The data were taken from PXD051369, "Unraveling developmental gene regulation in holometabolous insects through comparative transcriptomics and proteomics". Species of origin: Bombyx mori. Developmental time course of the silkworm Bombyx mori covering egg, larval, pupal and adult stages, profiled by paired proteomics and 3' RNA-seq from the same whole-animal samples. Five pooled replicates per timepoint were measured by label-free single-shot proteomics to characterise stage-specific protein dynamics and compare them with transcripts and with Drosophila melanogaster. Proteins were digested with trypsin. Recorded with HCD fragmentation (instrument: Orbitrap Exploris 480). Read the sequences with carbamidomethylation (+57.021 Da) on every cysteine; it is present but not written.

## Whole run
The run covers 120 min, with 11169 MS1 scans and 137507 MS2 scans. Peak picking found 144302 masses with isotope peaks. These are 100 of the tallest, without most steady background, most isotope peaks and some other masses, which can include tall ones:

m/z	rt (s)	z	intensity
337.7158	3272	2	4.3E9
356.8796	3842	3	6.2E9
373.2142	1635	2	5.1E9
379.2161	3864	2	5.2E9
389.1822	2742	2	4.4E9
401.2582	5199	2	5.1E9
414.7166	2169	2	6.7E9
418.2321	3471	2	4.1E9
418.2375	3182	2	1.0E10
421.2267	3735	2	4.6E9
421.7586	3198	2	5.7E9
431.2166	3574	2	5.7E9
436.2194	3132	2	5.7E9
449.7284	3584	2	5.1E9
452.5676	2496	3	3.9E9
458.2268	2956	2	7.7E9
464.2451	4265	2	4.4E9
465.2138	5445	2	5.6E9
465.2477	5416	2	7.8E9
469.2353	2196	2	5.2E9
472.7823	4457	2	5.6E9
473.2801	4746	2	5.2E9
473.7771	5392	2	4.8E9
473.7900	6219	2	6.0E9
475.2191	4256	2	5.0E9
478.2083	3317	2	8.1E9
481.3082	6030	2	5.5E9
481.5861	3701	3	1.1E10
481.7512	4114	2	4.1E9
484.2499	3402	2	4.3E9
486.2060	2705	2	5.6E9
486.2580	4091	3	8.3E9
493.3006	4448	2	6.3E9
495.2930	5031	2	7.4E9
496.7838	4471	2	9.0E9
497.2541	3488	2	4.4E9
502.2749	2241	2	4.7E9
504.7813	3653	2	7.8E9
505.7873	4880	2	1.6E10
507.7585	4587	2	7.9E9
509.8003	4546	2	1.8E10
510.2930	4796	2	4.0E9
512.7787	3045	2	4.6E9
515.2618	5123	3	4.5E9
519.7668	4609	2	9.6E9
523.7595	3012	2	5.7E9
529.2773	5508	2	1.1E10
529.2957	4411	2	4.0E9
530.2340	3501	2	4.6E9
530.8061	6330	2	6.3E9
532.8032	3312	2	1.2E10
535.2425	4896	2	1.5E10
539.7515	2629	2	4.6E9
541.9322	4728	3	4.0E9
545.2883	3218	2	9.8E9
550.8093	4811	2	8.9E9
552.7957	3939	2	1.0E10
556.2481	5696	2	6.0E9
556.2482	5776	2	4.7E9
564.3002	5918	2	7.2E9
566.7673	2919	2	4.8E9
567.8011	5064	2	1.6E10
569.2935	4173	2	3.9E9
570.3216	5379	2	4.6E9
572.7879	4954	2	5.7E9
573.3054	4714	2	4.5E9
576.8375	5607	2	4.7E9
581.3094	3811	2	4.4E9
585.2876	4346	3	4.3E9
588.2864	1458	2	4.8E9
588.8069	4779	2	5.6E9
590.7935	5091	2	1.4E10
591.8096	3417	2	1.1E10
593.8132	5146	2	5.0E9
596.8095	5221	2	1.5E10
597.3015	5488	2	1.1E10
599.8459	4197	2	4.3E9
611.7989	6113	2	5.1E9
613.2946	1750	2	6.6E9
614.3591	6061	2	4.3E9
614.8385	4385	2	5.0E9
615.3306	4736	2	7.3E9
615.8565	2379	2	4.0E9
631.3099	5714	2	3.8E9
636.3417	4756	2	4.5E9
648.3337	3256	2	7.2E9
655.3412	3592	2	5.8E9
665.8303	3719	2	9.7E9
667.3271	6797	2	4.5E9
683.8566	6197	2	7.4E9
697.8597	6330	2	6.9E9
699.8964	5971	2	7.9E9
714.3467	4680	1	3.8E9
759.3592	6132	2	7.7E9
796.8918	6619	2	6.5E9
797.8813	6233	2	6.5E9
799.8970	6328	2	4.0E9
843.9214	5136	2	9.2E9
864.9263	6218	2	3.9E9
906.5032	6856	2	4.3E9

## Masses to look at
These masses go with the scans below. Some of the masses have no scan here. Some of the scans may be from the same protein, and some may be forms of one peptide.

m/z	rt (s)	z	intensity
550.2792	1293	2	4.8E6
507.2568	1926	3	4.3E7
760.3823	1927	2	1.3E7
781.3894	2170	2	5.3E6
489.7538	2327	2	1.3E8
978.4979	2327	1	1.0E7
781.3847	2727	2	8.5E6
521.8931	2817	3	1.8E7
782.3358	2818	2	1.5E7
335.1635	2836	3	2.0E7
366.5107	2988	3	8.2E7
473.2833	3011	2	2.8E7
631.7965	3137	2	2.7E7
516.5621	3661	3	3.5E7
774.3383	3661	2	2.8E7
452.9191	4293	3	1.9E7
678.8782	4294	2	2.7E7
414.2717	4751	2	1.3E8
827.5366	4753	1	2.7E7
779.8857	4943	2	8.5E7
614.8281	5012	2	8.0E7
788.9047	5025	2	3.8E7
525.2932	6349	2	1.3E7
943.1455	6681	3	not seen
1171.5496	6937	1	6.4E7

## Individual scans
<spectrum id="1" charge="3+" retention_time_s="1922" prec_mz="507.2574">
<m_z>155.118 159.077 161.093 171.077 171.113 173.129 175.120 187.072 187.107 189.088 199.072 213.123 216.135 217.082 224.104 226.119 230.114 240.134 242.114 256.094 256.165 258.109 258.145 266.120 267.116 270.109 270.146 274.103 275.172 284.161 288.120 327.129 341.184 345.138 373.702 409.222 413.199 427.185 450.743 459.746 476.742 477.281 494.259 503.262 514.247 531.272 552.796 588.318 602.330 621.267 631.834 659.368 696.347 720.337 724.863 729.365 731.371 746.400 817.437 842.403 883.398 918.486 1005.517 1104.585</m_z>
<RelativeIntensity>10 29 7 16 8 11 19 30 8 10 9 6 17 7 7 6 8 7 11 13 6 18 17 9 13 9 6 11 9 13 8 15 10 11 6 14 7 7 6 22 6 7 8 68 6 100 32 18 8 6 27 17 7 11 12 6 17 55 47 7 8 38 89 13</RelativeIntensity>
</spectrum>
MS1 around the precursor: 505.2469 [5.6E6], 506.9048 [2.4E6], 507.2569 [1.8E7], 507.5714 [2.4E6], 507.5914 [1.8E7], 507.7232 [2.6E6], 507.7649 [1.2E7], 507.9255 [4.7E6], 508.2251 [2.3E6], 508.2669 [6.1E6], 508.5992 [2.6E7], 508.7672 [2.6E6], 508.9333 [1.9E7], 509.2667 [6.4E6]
Matched peaks: 159.077 = int SA | 161.093 = int ST-CO | 171.077 = int ST-H2O | 171.113 = int AV | 175.120 = y1 | 187.072 = int GE | 187.107 = int VS | 189.088 = int ST | 199.072 = int ES-H2O | 216.135 = int SK | 217.082 = int ES | 226.119 = int PQ | 230.114 = a3 | 240.134 = int SAV-H2O | 256.094 = int GES-H2O | 258.109 = b3 | 258.145 = int SAV | 270.109 = int ESA-H2O | 274.103 = int GES | 288.120 = int ESA | 327.129 = b4-H2O | 345.138 = b4 | 373.702 = y6 2+ | 409.222 = y7 2+ | 450.743 = y8-H2O 2+ | 459.746 = y8 2+ | 494.259 = y9-H2O 2+ | 503.262 = y9 2+ | 514.247 = y4-NH3 | 531.272 = y4 | 552.796 = y10 2+ | 588.318 = y11 2+ | 631.834 = y12 2+ | 659.368 = y5 | 696.347 = y13 2+ | 724.863 = y14 2+ | 746.400 = y6 | 817.437 = y7 | 918.486 = y8 | 1005.517 = y9 | 1104.585 = y10
Possible sequences:
* AGESAVSTASKPQMR (firm)
Source protein: Mitochondrial cytochrome c oxidase subunit VIc/VIIs domain-containing protein (A0A8R1WK62)

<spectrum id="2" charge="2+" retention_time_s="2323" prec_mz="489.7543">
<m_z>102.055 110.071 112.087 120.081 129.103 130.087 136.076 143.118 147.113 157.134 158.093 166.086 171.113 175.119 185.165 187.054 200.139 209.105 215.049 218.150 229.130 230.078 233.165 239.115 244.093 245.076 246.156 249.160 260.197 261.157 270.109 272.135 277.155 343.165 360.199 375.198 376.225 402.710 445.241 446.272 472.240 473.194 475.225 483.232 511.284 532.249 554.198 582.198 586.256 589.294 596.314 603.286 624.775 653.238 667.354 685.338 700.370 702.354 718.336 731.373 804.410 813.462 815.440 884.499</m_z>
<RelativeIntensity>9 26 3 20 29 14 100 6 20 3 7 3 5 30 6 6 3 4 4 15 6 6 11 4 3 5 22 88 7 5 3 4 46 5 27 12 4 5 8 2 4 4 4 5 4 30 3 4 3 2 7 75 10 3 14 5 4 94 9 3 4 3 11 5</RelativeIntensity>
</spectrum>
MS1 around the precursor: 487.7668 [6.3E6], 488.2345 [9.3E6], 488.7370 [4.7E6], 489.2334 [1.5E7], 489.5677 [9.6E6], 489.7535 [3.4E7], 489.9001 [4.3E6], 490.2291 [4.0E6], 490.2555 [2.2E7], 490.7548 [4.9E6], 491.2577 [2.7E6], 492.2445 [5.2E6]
Matched peaks: 112.087 = imm R-NH3 | 136.076 = imm Y | 143.118 = int VA-CO | 158.093 = y1-NH3 | 171.113 = int VA | 175.119 = y1 | 244.093 = int AGD | 249.160 = a2 | 272.135 = y2-NH3 | 277.155 = b2 | 343.165 = y7-NH3 2+ | 360.199 = y3 | 376.225 = b3 | 475.225 = y4 | 532.249 = y5 | 586.256 = y6-NH3 | 603.286 = y6 | 702.354 = y7 | 815.440 = y8
Possible sequences:
* YLVAGDANR (firm)
Source protein: Actin-interacting protein 1 (A0A8R2AI39)

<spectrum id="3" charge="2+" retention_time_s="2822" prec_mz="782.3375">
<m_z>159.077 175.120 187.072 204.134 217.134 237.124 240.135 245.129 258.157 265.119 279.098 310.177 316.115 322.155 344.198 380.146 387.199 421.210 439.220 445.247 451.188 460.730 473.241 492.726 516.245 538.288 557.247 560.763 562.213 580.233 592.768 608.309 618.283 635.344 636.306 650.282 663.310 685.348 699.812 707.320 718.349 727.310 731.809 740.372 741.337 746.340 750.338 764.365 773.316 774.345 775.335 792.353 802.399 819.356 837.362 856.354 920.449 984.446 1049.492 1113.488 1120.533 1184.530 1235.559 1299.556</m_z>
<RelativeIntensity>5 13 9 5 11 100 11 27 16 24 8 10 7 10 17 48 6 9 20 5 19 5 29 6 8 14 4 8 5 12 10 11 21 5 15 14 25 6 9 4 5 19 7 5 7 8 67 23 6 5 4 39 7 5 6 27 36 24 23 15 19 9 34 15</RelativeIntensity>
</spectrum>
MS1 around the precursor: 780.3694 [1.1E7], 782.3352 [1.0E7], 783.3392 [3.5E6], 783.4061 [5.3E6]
Matched peaks: 175.120 = y1 | 237.124 = a2 | 258.157 = y2-CH4SO | 265.119 = b2 | 316.115 = int DAE | 322.155 = y2 | 380.146 = b3 | 387.199 = y3-CH4SO | 451.188 = b4 | 492.726 = b8 2+ | 516.245 = y4-CH4SO | 557.247 = b9 2+ | 562.213 = b5-H2O | 592.768 = y9 2+ | 618.283 = y10-CH4SO 2+ | 650.282 = y10 2+ | 663.310 = y5-CH4SO | 699.812 = y11-CH4SO 2+ | 727.310 = y5 | 731.809 = y11 2+ | 750.338 = prec-CH4SO 2+ | 792.353 = y6-CH4SO | 819.356 = b7-H2O | 837.362 = b7 | 856.354 = y6 | 920.449 = y7-CH4SO | 1049.492 = y8-CH4SO | 1120.533 = y9-CH4SO | 1184.530 = y9 | 1235.559 = y10-CH4SO | 1299.556 = y10
Possible sequences:
* TYDAEKEFEEM(+15.99)R (firm)
Source protein: Mitochondrial cytochrome c oxidase subunit VIc/VIIs domain-containing protein (A0A8R1WK62)

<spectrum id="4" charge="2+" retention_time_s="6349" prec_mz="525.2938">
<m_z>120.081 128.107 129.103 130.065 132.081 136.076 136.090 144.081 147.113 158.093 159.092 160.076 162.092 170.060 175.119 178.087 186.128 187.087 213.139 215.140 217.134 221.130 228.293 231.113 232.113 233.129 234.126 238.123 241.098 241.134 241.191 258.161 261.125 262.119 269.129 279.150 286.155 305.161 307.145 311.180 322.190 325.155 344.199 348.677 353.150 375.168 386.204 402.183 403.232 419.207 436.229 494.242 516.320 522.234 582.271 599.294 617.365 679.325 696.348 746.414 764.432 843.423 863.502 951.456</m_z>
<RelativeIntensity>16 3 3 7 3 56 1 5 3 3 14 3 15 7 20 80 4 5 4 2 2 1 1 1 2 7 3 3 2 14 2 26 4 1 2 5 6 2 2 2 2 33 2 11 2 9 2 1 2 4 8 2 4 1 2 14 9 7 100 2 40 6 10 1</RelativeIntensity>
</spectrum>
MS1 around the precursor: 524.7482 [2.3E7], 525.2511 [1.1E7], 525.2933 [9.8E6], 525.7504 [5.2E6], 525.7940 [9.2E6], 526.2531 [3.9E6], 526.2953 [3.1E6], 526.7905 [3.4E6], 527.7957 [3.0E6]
Matched peaks: 120.081 = imm F | 158.093 = y1-NH3 | 159.092 = imm W | 175.119 = y1 | 258.161 = a2 | 286.155 = b2 | 386.204 = y3-NH3 | 403.232 = y3 | 516.320 = y4 | 617.365 = y5 | 746.414 = y6-H2O | 764.432 = y6 | 863.502 = y7
Possible sequences:
* WVFTILDR (firm)
Source protein: HMG box domain-containing protein (A0A8R2M2N1)

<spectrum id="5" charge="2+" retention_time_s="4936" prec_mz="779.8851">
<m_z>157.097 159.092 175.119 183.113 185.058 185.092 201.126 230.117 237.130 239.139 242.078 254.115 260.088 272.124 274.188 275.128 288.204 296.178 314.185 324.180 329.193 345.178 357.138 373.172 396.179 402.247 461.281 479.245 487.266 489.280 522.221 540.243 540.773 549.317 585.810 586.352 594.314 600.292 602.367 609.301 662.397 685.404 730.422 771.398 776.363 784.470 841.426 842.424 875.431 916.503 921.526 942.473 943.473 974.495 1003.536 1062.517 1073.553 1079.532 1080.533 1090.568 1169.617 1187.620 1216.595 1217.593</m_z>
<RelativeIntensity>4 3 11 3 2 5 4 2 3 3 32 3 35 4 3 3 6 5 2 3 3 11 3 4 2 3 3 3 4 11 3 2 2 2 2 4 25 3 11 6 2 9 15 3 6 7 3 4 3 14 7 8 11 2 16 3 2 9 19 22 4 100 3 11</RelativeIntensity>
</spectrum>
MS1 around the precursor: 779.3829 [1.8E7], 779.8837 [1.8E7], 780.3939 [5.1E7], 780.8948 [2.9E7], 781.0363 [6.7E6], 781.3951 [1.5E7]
Matched peaks: no assignments
Possible sequences: no confident match

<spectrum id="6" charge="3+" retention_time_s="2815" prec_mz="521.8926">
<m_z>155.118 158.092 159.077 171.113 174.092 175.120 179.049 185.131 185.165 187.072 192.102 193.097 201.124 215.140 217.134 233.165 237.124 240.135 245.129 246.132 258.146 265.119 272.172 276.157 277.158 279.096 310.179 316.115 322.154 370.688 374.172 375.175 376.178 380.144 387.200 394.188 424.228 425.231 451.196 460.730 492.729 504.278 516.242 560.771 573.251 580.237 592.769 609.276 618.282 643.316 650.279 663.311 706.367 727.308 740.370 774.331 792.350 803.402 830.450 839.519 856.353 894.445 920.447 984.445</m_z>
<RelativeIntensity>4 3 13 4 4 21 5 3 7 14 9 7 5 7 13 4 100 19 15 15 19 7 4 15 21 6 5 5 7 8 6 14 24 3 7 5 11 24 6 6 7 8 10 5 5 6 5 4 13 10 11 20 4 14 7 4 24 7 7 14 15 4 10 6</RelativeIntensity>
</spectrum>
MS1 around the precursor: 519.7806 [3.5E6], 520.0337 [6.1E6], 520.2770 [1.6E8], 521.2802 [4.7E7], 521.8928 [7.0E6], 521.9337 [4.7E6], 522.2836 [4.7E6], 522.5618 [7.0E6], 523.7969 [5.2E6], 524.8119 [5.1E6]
The same neutral mass as scan 3, at another charge and at about the same time. Recurring here: that scan's b2, b3, y1, y2, y5, y6, y9 2+ and y10 2+.
Matched peaks: 158.092 = y1-NH3 | 175.120 = y1 | 237.124 = a2 | 265.119 = b2 | 316.115 = int DAE | 322.154 = y2 | 380.144 = b3 | 387.200 = y3-CH4SO | 451.196 = y3 | 460.730 = y7-CH4SO 2+ | 492.729 = y7 2+ | 516.242 = y4-CH4SO | 560.771 = y9-CH4SO 2+ | 580.237 = y4 | 592.769 = y9 2+ | 618.282 = y10-CH4SO 2+ | 650.279 = y10 2+ | 663.311 = y5-CH4SO | 727.308 = y5 | 792.350 = y6-CH4SO | 856.353 = y6 | 920.447 = y7-CH4SO | 984.445 = b8
Possible sequences:
* TYDAEKEFEEM(+15.99)R (firm)
Source protein: Mitochondrial cytochrome c oxidase subunit VIc/VIIs domain-containing protein (A0A8R1WK62)

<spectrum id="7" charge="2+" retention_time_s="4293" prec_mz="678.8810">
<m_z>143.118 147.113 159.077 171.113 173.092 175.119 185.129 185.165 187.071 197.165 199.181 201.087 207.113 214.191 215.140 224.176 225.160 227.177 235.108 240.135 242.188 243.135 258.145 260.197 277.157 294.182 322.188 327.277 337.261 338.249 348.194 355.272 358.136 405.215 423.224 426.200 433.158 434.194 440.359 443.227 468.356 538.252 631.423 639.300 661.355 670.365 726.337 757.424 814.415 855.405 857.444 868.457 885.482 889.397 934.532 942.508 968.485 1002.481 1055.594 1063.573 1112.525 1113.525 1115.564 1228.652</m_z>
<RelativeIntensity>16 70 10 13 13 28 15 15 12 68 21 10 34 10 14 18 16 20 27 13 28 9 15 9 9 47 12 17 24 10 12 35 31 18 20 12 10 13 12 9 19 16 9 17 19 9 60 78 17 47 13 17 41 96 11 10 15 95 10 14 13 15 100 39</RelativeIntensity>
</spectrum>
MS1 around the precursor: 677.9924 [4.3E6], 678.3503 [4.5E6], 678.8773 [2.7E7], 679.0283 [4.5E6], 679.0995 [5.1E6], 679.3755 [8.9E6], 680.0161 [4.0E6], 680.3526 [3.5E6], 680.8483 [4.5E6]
Matched peaks: 147.113 = y1 | 199.181 = int LI-CO | 214.191 = a2 | 224.176 = b2-H2O | 225.160 = b2-NH3 | 227.177 = int LI | 242.188 = b2 | 277.157 = y2-NH3 | 294.182 = y2 | 327.277 = a3 | 337.261 = b3-H2O | 338.249 = b3-NH3 | 355.272 = b3 | 405.215 = y3-H2O | 423.224 = y3 | 433.158 = int STDE | 440.359 = a4 | 468.356 = b4 | 538.252 = y4 | 631.423 = b5 | 639.300 = y5 | 670.365 = prec-NH3 2+ | 726.337 = y6 | 889.397 = y7 | 934.532 = b8 | 1002.481 = y8 | 1063.573 = b9 | 1115.564 = y9 | 1228.652 = y10
Possible sequences:
* KLILYSTDEFK (good)
Source protein: Actin-interacting protein 1 (A0A8R2AI39)
Probably mixed in: DANGIQPLIGSDR, 2+, precursor 678.35. Ions: 175.119 = y1 | 187.071 = b2 | 358.136 = b4 | 757.424 = y7 | 885.482 = y8 | 1055.594 = y10

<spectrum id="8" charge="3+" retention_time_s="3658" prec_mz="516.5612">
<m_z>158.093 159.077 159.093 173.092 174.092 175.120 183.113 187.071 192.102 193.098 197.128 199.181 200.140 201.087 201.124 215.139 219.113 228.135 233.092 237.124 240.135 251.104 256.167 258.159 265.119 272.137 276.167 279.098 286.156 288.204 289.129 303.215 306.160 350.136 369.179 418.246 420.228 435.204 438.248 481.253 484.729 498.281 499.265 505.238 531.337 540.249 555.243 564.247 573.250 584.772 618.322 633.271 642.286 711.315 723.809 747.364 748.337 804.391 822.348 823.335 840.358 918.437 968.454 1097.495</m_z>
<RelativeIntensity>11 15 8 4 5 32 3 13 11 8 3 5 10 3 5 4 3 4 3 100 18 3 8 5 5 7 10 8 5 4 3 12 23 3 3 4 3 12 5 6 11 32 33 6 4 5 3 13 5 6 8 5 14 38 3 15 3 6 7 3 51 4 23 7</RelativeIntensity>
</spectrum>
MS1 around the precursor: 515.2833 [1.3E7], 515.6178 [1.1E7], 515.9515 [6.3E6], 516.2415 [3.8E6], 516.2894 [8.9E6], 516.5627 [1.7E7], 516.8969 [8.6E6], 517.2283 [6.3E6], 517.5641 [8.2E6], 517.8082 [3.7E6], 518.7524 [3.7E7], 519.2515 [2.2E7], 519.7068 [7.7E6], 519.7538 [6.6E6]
Compared with scan 6, the neutral mass is about 15.99 Da lighter. Shared peaks include that scan's b2 and y1. Moved by the same mass: scan 6's y2 to 306.160, y3 to 435.204, y4 to 564.247, y5 to 711.315, y6 to 840.358.
Matched peaks: 158.093 = y1-NH3 | 159.077 = int DA-CO | 173.092 = int AE-CO | 175.120 = y1 | 187.071 = int DA | 201.087 = int AE | 237.124 = a2 | 251.104 = int YD-CO | 265.119 = b2 | 279.098 = int YD | 306.160 = y2 | 350.136 = int YDA | 435.204 = y3 | 484.729 = y7 2+ | 540.249 = y8-H2O 2+ | 564.247 = y4 | 584.772 = y9 2+ | 642.286 = y10 2+ | 711.315 = y5 | 723.809 = y11 2+ | 822.348 = y6-H2O | 823.335 = y6-NH3 | 840.358 = y6 | 968.454 = y7 | 1097.495 = y8
Possible sequences:
* TYDAEKEFEEMR (firm)
Source protein: Mitochondrial cytochrome c oxidase subunit VIc/VIIs domain-containing protein (A0A8R1WK62)

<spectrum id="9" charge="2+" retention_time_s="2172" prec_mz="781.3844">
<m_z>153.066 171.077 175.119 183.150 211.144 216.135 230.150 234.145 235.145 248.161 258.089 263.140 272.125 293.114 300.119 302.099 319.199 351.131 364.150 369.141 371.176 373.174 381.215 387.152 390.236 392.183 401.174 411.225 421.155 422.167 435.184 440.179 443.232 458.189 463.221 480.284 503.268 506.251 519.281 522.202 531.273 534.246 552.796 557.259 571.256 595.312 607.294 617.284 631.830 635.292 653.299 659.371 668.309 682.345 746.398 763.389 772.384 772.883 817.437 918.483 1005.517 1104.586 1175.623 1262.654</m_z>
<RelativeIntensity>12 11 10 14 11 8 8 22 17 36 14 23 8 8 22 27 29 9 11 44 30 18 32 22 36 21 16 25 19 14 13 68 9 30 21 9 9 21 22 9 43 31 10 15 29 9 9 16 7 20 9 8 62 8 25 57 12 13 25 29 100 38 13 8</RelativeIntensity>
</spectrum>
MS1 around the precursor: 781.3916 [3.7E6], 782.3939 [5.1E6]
Compared with scan 1, the neutral mass is about 42.00 Da heavier. Shared peaks include scan 1's y5, y6, y7, y8, y9, y10, y10 2+ and y12 2+. Moved by the same mass: that scan's b3 to 300.119, b4 to 387.152.
Matched peaks: 153.066 = b2-H2O | 171.077 = b2 | 175.119 = y1 | 216.135 = int SK | 272.125 = a3 | 300.119 = b3 | 369.141 = b4-H2O | 387.152 = b4 | 440.179 = b5-H2O | 458.189 = b5 | 531.273 = y4 | 552.796 = y10 2+ | 557.259 = b6 | 631.830 = y12 2+ | 659.371 = y5 | 746.398 = y6 | 772.384 = prec-H2O 2+ | 772.883 = prec-H2O 2+ isotope | 817.437 = y7 | 918.483 = y8 | 1005.517 = y9 | 1104.586 = y10 | 1175.623 = y11 | 1262.654 = y12
Possible sequences:
* (+42.01)-AGESAVSTASKPQMR (firm)
Source protein: Mitochondrial cytochrome c oxidase subunit VIc/VIIs domain-containing protein (A0A8R1WK62)

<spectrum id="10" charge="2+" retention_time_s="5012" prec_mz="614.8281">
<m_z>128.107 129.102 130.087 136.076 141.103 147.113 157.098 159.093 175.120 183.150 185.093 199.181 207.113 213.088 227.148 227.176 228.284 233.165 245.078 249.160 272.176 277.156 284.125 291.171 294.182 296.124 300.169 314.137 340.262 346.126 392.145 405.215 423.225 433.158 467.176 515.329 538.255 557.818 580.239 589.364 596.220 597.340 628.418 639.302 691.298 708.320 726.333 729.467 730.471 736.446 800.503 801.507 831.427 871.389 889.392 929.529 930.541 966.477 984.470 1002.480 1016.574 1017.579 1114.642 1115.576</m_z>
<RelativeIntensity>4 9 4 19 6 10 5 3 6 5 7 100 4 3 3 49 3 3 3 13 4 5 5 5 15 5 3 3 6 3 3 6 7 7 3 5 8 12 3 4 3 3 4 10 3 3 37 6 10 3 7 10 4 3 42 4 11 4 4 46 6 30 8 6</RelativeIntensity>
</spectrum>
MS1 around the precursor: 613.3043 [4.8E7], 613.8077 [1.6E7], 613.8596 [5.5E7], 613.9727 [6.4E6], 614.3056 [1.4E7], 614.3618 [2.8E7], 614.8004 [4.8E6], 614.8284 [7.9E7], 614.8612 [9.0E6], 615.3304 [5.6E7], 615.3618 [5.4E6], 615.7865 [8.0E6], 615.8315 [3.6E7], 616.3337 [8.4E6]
Compared with scan 7, the neutral mass is about 128.11 Da lighter. Recurring here: scan 7's y2, y3, y4, y5, y6, y7, y8 and y9.
Matched peaks: 129.102 = y1-H2O | 130.087 = y1-NH3 | 136.076 = imm Y | 147.113 = y1 | 199.181 = a2 | 227.176 = b2 | 245.078 = int DE | 277.156 = y2-NH3 | 294.182 = y2 | 340.262 = b3 | 346.126 = int TDE | 392.145 = int DEF | 405.215 = y3-H2O | 423.225 = y3 | 433.158 = int STDE | 467.176 = int YSTD | 538.255 = y4 | 639.302 = y5 | 708.320 = y6-H2O | 726.333 = y6 | 871.389 = y7-H2O | 889.392 = y7 | 984.470 = y8-H2O | 1002.480 = y8 | 1115.576 = y9
Possible sequences:
* LILYSTDEFK (firm)
Source protein: Actin-interacting protein 1 (A0A8R2AI39)
Probably mixed in: IPSEATLINIR, 2+, precursor 613.86. Ions: 175.120 = y1 | 515.329 = y4 | 628.418 = y5 | 729.467 = y6 | 800.503 = y7 | 1016.574 = y9

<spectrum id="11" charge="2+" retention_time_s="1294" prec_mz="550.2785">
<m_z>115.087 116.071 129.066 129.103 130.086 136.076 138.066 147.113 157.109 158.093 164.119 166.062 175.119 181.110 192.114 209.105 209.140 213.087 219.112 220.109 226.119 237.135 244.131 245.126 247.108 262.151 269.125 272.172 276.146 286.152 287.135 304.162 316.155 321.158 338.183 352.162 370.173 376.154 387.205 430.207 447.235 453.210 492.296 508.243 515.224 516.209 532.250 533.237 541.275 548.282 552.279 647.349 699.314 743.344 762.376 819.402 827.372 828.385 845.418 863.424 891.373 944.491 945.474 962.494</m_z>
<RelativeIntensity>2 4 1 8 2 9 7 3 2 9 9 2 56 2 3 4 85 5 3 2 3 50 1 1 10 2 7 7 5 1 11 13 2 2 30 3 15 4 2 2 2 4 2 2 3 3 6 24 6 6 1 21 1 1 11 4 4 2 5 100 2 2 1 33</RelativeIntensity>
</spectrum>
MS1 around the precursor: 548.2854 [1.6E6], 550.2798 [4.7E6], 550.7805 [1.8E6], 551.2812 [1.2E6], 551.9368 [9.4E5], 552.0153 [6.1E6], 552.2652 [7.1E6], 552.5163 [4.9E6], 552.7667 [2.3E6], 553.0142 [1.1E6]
Matched peaks: 157.109 = y1-H2O | 158.093 = y1-NH3 | 175.119 = y1 | 209.140 = a2 | 237.135 = b2 | 245.126 = y2-NH3 | 262.151 = y2 | 269.125 = int TNA-H2O | 287.135 = int TNA | 338.183 = b3 | 430.207 = y4-NH3 | 447.235 = y4 | 453.210 = b4 | 541.275 = prec-H2O 2+ | 548.282 = y5 | 552.279 = b5 | 647.349 = y6 | 762.376 = y7 | 845.418 = y8-H2O | 863.424 = y8 | 945.474 = y9-NH3 | 962.494 = y9
Possible sequences:
* HVTDVTNASR (firm)
Source protein: Probable glycerol kinase (BmGK, B0M0V1)

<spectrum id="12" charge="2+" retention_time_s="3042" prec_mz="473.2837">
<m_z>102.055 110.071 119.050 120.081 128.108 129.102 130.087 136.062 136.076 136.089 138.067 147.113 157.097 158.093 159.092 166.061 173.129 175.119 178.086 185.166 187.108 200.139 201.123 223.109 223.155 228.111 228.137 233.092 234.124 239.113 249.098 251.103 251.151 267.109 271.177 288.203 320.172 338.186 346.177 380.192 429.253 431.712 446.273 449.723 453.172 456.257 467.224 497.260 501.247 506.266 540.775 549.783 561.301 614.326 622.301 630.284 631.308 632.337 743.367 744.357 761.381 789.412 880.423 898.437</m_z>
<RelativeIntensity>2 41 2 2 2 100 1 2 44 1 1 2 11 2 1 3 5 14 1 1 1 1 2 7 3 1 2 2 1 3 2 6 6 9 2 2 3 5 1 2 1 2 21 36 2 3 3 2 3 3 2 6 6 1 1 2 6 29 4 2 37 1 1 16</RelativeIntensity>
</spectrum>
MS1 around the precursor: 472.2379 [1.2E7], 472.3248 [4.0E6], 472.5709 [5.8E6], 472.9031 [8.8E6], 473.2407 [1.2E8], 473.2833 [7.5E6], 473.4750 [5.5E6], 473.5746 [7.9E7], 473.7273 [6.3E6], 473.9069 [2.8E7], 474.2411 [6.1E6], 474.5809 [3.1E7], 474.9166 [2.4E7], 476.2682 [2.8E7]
Matched peaks: no assignments
Possible sequences: unassigned
Seems to contain ions of: GVYSLHEADGTIR, 3+, precursor 473.24. Ions: 157.097 = b2 | 175.119 = y1 | 288.203 = y2 | 446.273 = y4 | 561.301 = y5 | 632.337 = y6 | 761.381 = y7 | 898.437 = y8

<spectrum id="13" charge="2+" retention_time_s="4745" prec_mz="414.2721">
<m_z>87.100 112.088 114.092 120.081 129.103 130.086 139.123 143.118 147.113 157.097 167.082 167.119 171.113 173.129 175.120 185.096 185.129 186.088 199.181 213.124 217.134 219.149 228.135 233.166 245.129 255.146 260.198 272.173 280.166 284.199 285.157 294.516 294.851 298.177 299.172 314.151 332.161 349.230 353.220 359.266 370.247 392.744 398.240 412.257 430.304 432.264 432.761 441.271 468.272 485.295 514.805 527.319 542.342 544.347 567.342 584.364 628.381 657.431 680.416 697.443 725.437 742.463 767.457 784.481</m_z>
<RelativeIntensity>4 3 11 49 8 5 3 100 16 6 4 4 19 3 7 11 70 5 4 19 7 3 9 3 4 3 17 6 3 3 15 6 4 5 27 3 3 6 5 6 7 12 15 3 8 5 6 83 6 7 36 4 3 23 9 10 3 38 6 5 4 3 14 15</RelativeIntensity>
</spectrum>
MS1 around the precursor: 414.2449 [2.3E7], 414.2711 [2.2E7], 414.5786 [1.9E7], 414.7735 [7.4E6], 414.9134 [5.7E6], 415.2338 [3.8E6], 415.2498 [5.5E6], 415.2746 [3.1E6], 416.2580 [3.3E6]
Matched peaks: 129.103 = y1-H2O | 130.086 = y1-NH3 | 143.118 = a2 | 147.113 = y1 | 171.113 = b2 | 260.198 = y2 | 284.199 = b3 | 285.157 = int NAV | 299.172 = int LNA | 359.266 = y3 | 370.247 = a4 | 398.240 = b4 | 412.257 = int LLNA | 430.304 = y4 | 527.319 = y5-NH3 | 544.347 = y5 | 657.431 = y6
Possible sequences:
* GLLNAVIK (firm)
Source protein: Mitochondrial cytochrome c oxidase subunit VIc/VIIs domain-containing protein (A0A8R1WK62)

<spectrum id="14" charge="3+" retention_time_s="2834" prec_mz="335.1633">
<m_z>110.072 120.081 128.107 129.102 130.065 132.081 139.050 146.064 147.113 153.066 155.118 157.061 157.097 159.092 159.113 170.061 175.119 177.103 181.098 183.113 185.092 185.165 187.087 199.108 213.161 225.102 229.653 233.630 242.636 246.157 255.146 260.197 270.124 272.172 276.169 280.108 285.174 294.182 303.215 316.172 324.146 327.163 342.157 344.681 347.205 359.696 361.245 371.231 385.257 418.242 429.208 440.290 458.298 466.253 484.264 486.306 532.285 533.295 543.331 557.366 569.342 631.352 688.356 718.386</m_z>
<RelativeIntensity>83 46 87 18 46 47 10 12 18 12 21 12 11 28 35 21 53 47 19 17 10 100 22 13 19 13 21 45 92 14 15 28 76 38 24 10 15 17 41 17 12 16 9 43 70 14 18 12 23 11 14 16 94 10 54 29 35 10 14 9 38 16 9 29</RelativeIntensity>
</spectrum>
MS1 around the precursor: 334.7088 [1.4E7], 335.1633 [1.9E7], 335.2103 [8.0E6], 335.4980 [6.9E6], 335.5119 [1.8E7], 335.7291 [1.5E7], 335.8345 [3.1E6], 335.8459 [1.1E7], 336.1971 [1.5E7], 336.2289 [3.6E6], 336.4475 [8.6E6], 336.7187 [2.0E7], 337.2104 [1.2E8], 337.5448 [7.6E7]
Matched peaks: 110.072 = imm H | 120.081 = imm F | 159.092 = imm W | 175.119 = y1 | 233.630 = y4-H2O 2+ | 242.636 = y4 2+ | 246.157 = y2 | 316.172 = y5 2+ | 342.157 = int GFH | 344.681 = y6 2+ | 347.205 = y3 | 429.208 = y7-NH3 2+ | 466.253 = y4-H2O | 484.264 = y4 | 688.356 = y6
Possible sequences:
* EWGFHTAR (firm)
Source protein: Actin-interacting protein 1 (A0A8R2AI39)

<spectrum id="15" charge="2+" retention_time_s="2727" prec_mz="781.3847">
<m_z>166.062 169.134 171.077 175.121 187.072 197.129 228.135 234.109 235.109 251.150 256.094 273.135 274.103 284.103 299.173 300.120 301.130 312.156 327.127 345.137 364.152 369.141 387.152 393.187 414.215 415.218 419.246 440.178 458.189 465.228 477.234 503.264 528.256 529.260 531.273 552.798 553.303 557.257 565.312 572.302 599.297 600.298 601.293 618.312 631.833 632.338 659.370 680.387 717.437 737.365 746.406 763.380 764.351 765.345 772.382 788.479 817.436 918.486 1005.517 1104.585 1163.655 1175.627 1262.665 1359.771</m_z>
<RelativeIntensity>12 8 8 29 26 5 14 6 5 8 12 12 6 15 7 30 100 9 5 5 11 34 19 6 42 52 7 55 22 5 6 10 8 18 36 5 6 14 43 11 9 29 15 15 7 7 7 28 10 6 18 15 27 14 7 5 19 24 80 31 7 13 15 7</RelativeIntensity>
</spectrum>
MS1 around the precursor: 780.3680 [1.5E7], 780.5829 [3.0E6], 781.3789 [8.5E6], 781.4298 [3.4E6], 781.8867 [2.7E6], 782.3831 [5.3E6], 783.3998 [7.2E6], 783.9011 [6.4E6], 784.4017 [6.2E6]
Same precursor as scan 9, but 9 min later. Recurring here: that scan's y7, y8, y9, y10, y10 2+, y11, y12 and y12 2+.
Matched peaks: 171.077 = b2 | 175.121 = y1 | 187.072 = int GE | 256.094 = int GES-H2O | 274.103 = int GES | 300.120 = b3 | 369.141 = b4-H2O | 387.152 = b4 | 440.178 = b5-H2O | 458.189 = b5 | 503.264 = y9 2+ | 529.260 = a6 | 531.273 = y4 | 552.798 = y10 2+ | 553.303 = y10 2+ isotope | 557.257 = b6 | 631.833 = y12 2+ | 632.338 = y12 2+ isotope | 659.370 = y5 | 746.406 = y6 | 772.382 = prec-H2O 2+ | 817.436 = y7 | 918.486 = y8 | 1005.517 = y9 | 1104.585 = y10 | 1175.627 = y11 | 1262.665 = y12
Possible sequences:
* (+42.01)-AGESAVSTASKPQMR (firm)
Source protein: Mitochondrial cytochrome c oxidase subunit VIc/VIIs domain-containing protein (A0A8R1WK62)

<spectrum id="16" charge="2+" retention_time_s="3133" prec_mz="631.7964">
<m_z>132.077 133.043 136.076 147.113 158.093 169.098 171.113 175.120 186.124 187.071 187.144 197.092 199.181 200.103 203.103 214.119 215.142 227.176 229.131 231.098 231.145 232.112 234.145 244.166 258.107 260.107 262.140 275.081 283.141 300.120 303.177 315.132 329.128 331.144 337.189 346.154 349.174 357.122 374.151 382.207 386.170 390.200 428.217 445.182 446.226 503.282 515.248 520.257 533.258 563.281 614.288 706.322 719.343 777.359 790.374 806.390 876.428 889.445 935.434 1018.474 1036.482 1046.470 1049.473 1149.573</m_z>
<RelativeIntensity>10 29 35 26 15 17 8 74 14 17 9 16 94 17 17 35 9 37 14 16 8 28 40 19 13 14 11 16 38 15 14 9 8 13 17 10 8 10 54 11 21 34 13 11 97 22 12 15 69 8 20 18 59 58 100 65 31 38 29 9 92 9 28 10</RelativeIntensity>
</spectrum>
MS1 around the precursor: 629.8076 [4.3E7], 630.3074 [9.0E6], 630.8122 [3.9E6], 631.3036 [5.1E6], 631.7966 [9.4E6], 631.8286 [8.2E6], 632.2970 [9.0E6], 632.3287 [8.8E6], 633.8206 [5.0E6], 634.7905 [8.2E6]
Matched peaks: 133.043 = imm C(cam) | 147.113 = y1 | 186.124 = a2 | 197.092 = b2-NH3 | 214.119 = b2 | 234.145 = y2 | 300.120 = int SPD | 331.144 = int CVA | 346.154 = a3 | 349.174 = y3 | 357.122 = b3-NH3 | 374.151 = b3 | 428.217 = y4-H2O | 446.226 = y4 | 515.248 = y5-H2O | 533.258 = y5 | 719.343 = y6 | 790.374 = y7 | 889.445 = y8 | 1049.473 = y9
Possible sequences:
* VNCVAWSPDSK (firm)
Source protein: Actin-interacting protein 1 (A0A8R2AI39)
Probably mixed in: LLTESSELGADK, 2+, precursor 631.83. Ions: 227.176 = b2 | 262.140 = y2 | 390.200 = y4 | 503.282 = y5 | 806.390 = y8 | 935.434 = y9 | 1036.482 = y10 | 1149.573 = y11

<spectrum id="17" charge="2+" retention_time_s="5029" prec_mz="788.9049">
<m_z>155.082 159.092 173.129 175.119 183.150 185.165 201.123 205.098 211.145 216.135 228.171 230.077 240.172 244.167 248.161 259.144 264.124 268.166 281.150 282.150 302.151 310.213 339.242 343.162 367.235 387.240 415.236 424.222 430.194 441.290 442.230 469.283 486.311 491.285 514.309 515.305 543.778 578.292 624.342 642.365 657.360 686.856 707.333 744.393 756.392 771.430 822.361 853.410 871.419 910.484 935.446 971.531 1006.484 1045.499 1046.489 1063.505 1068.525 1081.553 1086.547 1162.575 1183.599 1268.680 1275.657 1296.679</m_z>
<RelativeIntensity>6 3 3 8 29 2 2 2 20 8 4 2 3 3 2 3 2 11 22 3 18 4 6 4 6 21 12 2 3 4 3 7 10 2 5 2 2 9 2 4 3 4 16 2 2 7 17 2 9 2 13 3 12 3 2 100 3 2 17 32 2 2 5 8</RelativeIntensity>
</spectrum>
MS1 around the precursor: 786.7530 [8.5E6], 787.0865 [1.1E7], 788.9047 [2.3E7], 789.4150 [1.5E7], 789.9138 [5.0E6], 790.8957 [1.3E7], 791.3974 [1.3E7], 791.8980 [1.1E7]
Matched peaks: 155.082 = int GP | 175.119 = y1 | 183.150 = int PL-CO | 205.098 = b2 | 211.145 = int PL | 268.166 = int GPL | 302.151 = b3 | 310.213 = int PLV | 367.235 = int GPLV | 387.240 = a4 | 415.236 = b4 | 486.311 = a5 | 514.309 = b5 | 578.292 = y6 | 642.365 = b7 | 686.856 = y14 2+ | 707.333 = y7 | 822.361 = y8 | 935.446 = y9 | 1006.484 = y10 | 1045.499 = y11-H2O | 1063.505 = y11 | 1162.575 = y12 | 1275.657 = y13
Possible sequences:
* FGPLVGAIDEGTSSAR (firm)
Source protein: Probable glycerol kinase (BmGK, B0M0V1)

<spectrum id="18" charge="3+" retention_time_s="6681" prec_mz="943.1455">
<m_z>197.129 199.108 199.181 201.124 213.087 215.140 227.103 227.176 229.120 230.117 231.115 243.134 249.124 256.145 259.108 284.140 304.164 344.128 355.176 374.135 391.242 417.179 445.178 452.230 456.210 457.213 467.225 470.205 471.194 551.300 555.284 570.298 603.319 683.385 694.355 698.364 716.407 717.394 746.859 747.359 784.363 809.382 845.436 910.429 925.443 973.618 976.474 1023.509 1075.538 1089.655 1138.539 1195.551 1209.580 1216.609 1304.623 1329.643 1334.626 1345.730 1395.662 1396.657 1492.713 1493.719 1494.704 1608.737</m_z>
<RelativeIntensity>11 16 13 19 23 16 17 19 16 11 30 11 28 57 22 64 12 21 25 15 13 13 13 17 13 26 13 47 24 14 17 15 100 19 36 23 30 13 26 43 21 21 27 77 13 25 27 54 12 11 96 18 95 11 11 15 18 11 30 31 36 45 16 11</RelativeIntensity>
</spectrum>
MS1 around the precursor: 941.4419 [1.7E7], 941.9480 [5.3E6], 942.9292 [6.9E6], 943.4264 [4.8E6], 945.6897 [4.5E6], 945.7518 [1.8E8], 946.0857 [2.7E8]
Matched peaks: 215.140 = a2 | 243.134 = b2 | 784.363 = b6 | 973.618 = y9 | 1138.539 = b9 | 1195.551 = b10 | 1345.730 = y12
Possible sequences:
* ELEQHFPQEGWVEQDPYAILAVVK as its M+2 isotope (speculative)
Source protein: Probable glycerol kinase (BmGK, B0M0V1), if the peptide is right

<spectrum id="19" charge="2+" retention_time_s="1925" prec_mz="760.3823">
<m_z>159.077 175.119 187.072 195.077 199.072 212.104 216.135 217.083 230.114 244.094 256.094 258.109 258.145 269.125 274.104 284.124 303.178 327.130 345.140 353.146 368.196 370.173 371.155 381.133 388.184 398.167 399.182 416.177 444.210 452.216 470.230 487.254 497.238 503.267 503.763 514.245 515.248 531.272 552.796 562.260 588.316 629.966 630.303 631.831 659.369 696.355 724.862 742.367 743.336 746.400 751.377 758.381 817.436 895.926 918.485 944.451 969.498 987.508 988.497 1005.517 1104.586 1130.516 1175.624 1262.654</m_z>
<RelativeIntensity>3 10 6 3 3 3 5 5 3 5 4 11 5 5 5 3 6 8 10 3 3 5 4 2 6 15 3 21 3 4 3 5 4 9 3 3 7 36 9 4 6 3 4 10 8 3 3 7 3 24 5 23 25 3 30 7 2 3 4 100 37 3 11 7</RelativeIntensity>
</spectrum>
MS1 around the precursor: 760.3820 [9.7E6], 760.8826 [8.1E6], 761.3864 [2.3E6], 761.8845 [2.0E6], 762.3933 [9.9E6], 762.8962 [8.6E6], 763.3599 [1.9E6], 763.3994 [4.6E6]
The same neutral mass as scan 1, in a different charge state and at about the same time. Shared peaks include scan 1's y9, y9 2+, y10, y10 2+, y11 2+, y12 2+, y13 2+ and y14 2+.
Matched peaks: 159.077 = int SA | 175.119 = y1 | 187.072 = int GE | 199.072 = int ES-H2O | 216.135 = int SK | 217.083 = int ES | 230.114 = a3 | 256.094 = int GES-H2O | 258.109 = b3 | 258.145 = int SAV | 274.104 = int GES | 327.130 = b4-H2O | 345.140 = b4 | 388.184 = a5 | 398.167 = b5-H2O | 416.177 = b5 | 487.254 = a6 | 497.238 = b6-H2O | 503.267 = y9 2+ | 514.245 = y4-NH3 | 515.248 = b6 | 531.272 = y4 | 552.796 = y10 2+ | 588.316 = y11 2+ | 631.831 = y12 2+ | 659.369 = y5 | 696.355 = y13 2+ | 724.862 = y14 2+ | 746.400 = y6 | 751.377 = prec-H2O 2+ | 817.436 = y7 | 918.485 = y8 | 987.508 = y9-H2O | 988.497 = y9-NH3 | 1005.517 = y9 | 1104.586 = y10 | 1175.624 = y11 | 1262.654 = y12
Possible sequences:
* AGESAVSTASKPQMR (firm)
Source protein: Mitochondrial cytochrome c oxidase subunit VIc/VIIs domain-containing protein (A0A8R1WK62)

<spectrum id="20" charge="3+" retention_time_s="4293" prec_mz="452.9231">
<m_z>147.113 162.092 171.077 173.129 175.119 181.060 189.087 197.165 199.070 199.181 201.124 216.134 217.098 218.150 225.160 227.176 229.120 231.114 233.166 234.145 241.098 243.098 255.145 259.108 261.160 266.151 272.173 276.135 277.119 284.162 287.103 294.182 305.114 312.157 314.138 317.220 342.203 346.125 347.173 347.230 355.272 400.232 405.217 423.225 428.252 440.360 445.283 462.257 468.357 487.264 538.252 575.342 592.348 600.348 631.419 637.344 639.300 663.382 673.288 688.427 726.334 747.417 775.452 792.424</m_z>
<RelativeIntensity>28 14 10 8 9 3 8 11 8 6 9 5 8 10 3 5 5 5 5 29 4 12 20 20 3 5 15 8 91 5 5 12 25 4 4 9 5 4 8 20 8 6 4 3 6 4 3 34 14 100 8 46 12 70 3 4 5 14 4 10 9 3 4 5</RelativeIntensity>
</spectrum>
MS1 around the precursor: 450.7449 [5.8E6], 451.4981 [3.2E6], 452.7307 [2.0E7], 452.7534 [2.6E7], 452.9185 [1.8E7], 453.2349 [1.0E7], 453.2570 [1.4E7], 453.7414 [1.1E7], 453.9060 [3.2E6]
The same neutral mass as scan 7, in a different charge state and at about the same time. The peaks in common include that scan's b4, b5, y1, y2, y3, y4, y5 and y6.
Matched peaks: 147.113 = y1 | 225.160 = b2-NH3 | 294.182 = y2 | 355.272 = b3 | 405.217 = y3-H2O | 423.225 = y3 | 440.360 = a4 | 468.357 = b4 | 538.252 = y4 | 631.419 = b5 | 639.300 = y5 | 726.334 = y6
Possible sequences:
* KLILYSTDEFK (good)
Source protein: Actin-interacting protein 1 (A0A8R2AI39)

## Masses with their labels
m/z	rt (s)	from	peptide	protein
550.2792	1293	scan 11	HVTDVTNASR	BmGK
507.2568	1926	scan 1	AGESAVSTASKPQMR	Mitochondrial cytochrome c oxidase subunit VIc/VIIs domain-containing protein (A0A8R1WK62)
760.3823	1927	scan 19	AGESAVSTASKPQMR	Mitochondrial cytochrome c oxidase subunit VIc/VIIs domain-containing protein (A0A8R1WK62)
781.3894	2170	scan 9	(+42.01)-AGESAVSTASKPQMR	Mitochondrial cytochrome c oxidase subunit VIc/VIIs domain-containing protein (A0A8R1WK62)
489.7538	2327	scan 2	YLVAGDANR	Actin-interacting protein 1 (A0A8R2AI39)
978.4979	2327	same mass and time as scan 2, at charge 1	YLVAGDANR	Actin-interacting protein 1 (A0A8R2AI39)
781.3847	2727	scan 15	(+42.01)-AGESAVSTASKPQMR	Mitochondrial cytochrome c oxidase subunit VIc/VIIs domain-containing protein (A0A8R1WK62)
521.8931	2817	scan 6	TYDAEKEFEEM(+15.99)R	Mitochondrial cytochrome c oxidase subunit VIc/VIIs domain-containing protein (A0A8R1WK62)
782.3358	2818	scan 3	TYDAEKEFEEM(+15.99)R	Mitochondrial cytochrome c oxidase subunit VIc/VIIs domain-containing protein (A0A8R1WK62)
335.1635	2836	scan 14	EWGFHTAR	Actin-interacting protein 1 (A0A8R2AI39)
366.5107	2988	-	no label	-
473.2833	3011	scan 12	no label	-
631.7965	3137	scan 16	VNCVAWSPDSK	Actin-interacting protein 1 (A0A8R2AI39)
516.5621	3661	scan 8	TYDAEKEFEEMR	Mitochondrial cytochrome c oxidase subunit VIc/VIIs domain-containing protein (A0A8R1WK62)
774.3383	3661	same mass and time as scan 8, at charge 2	TYDAEKEFEEMR	Mitochondrial cytochrome c oxidase subunit VIc/VIIs domain-containing protein (A0A8R1WK62)
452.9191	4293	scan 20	KLILYSTDEFK	Actin-interacting protein 1 (A0A8R2AI39)
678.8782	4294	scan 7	KLILYSTDEFK	Actin-interacting protein 1 (A0A8R2AI39)
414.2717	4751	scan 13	GLLNAVIK	Mitochondrial cytochrome c oxidase subunit VIc/VIIs domain-containing protein (A0A8R1WK62)
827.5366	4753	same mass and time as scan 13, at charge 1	GLLNAVIK	Mitochondrial cytochrome c oxidase subunit VIc/VIIs domain-containing protein (A0A8R1WK62)
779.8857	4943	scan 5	no label	-
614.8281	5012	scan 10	LILYSTDEFK	Actin-interacting protein 1 (A0A8R2AI39)
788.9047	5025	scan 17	FGPLVGAIDEGTSSAR	BmGK
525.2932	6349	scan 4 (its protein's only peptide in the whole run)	WVFTILDR	HMG box domain-containing protein (A0A8R2M2N1) (rests on one peptide)
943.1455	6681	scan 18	ELEQHFPQEGWVEQDPYAILAVVK as its M+2 isotope (only a guess)	BmGK, if the peptide is right
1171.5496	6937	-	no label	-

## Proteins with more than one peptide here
- Scans 1, 3, 6, 8, 9, 13, 15 and 19: 3 peptides of Mitochondrial cytochrome c oxidase subunit VIc/VIIs domain-containing protein (A0A8R1WK62). These scans cover residues 2-24 and 59-70 of its 78 residues.
- Scans 2, 7, 10, 14, 16 and 20: 5 peptides of Actin-interacting protein 1 (A0A8R2AI39). These scans cover residues 500-519 and 525-543 of its 605 residues.
- Scans 11 and 17: 2 peptides of Probable glycerol kinase (BmGK, B0M0V1). These scans cover residues 7-22 and 196-205 of its 514 residues. Scan 18 may belong here too.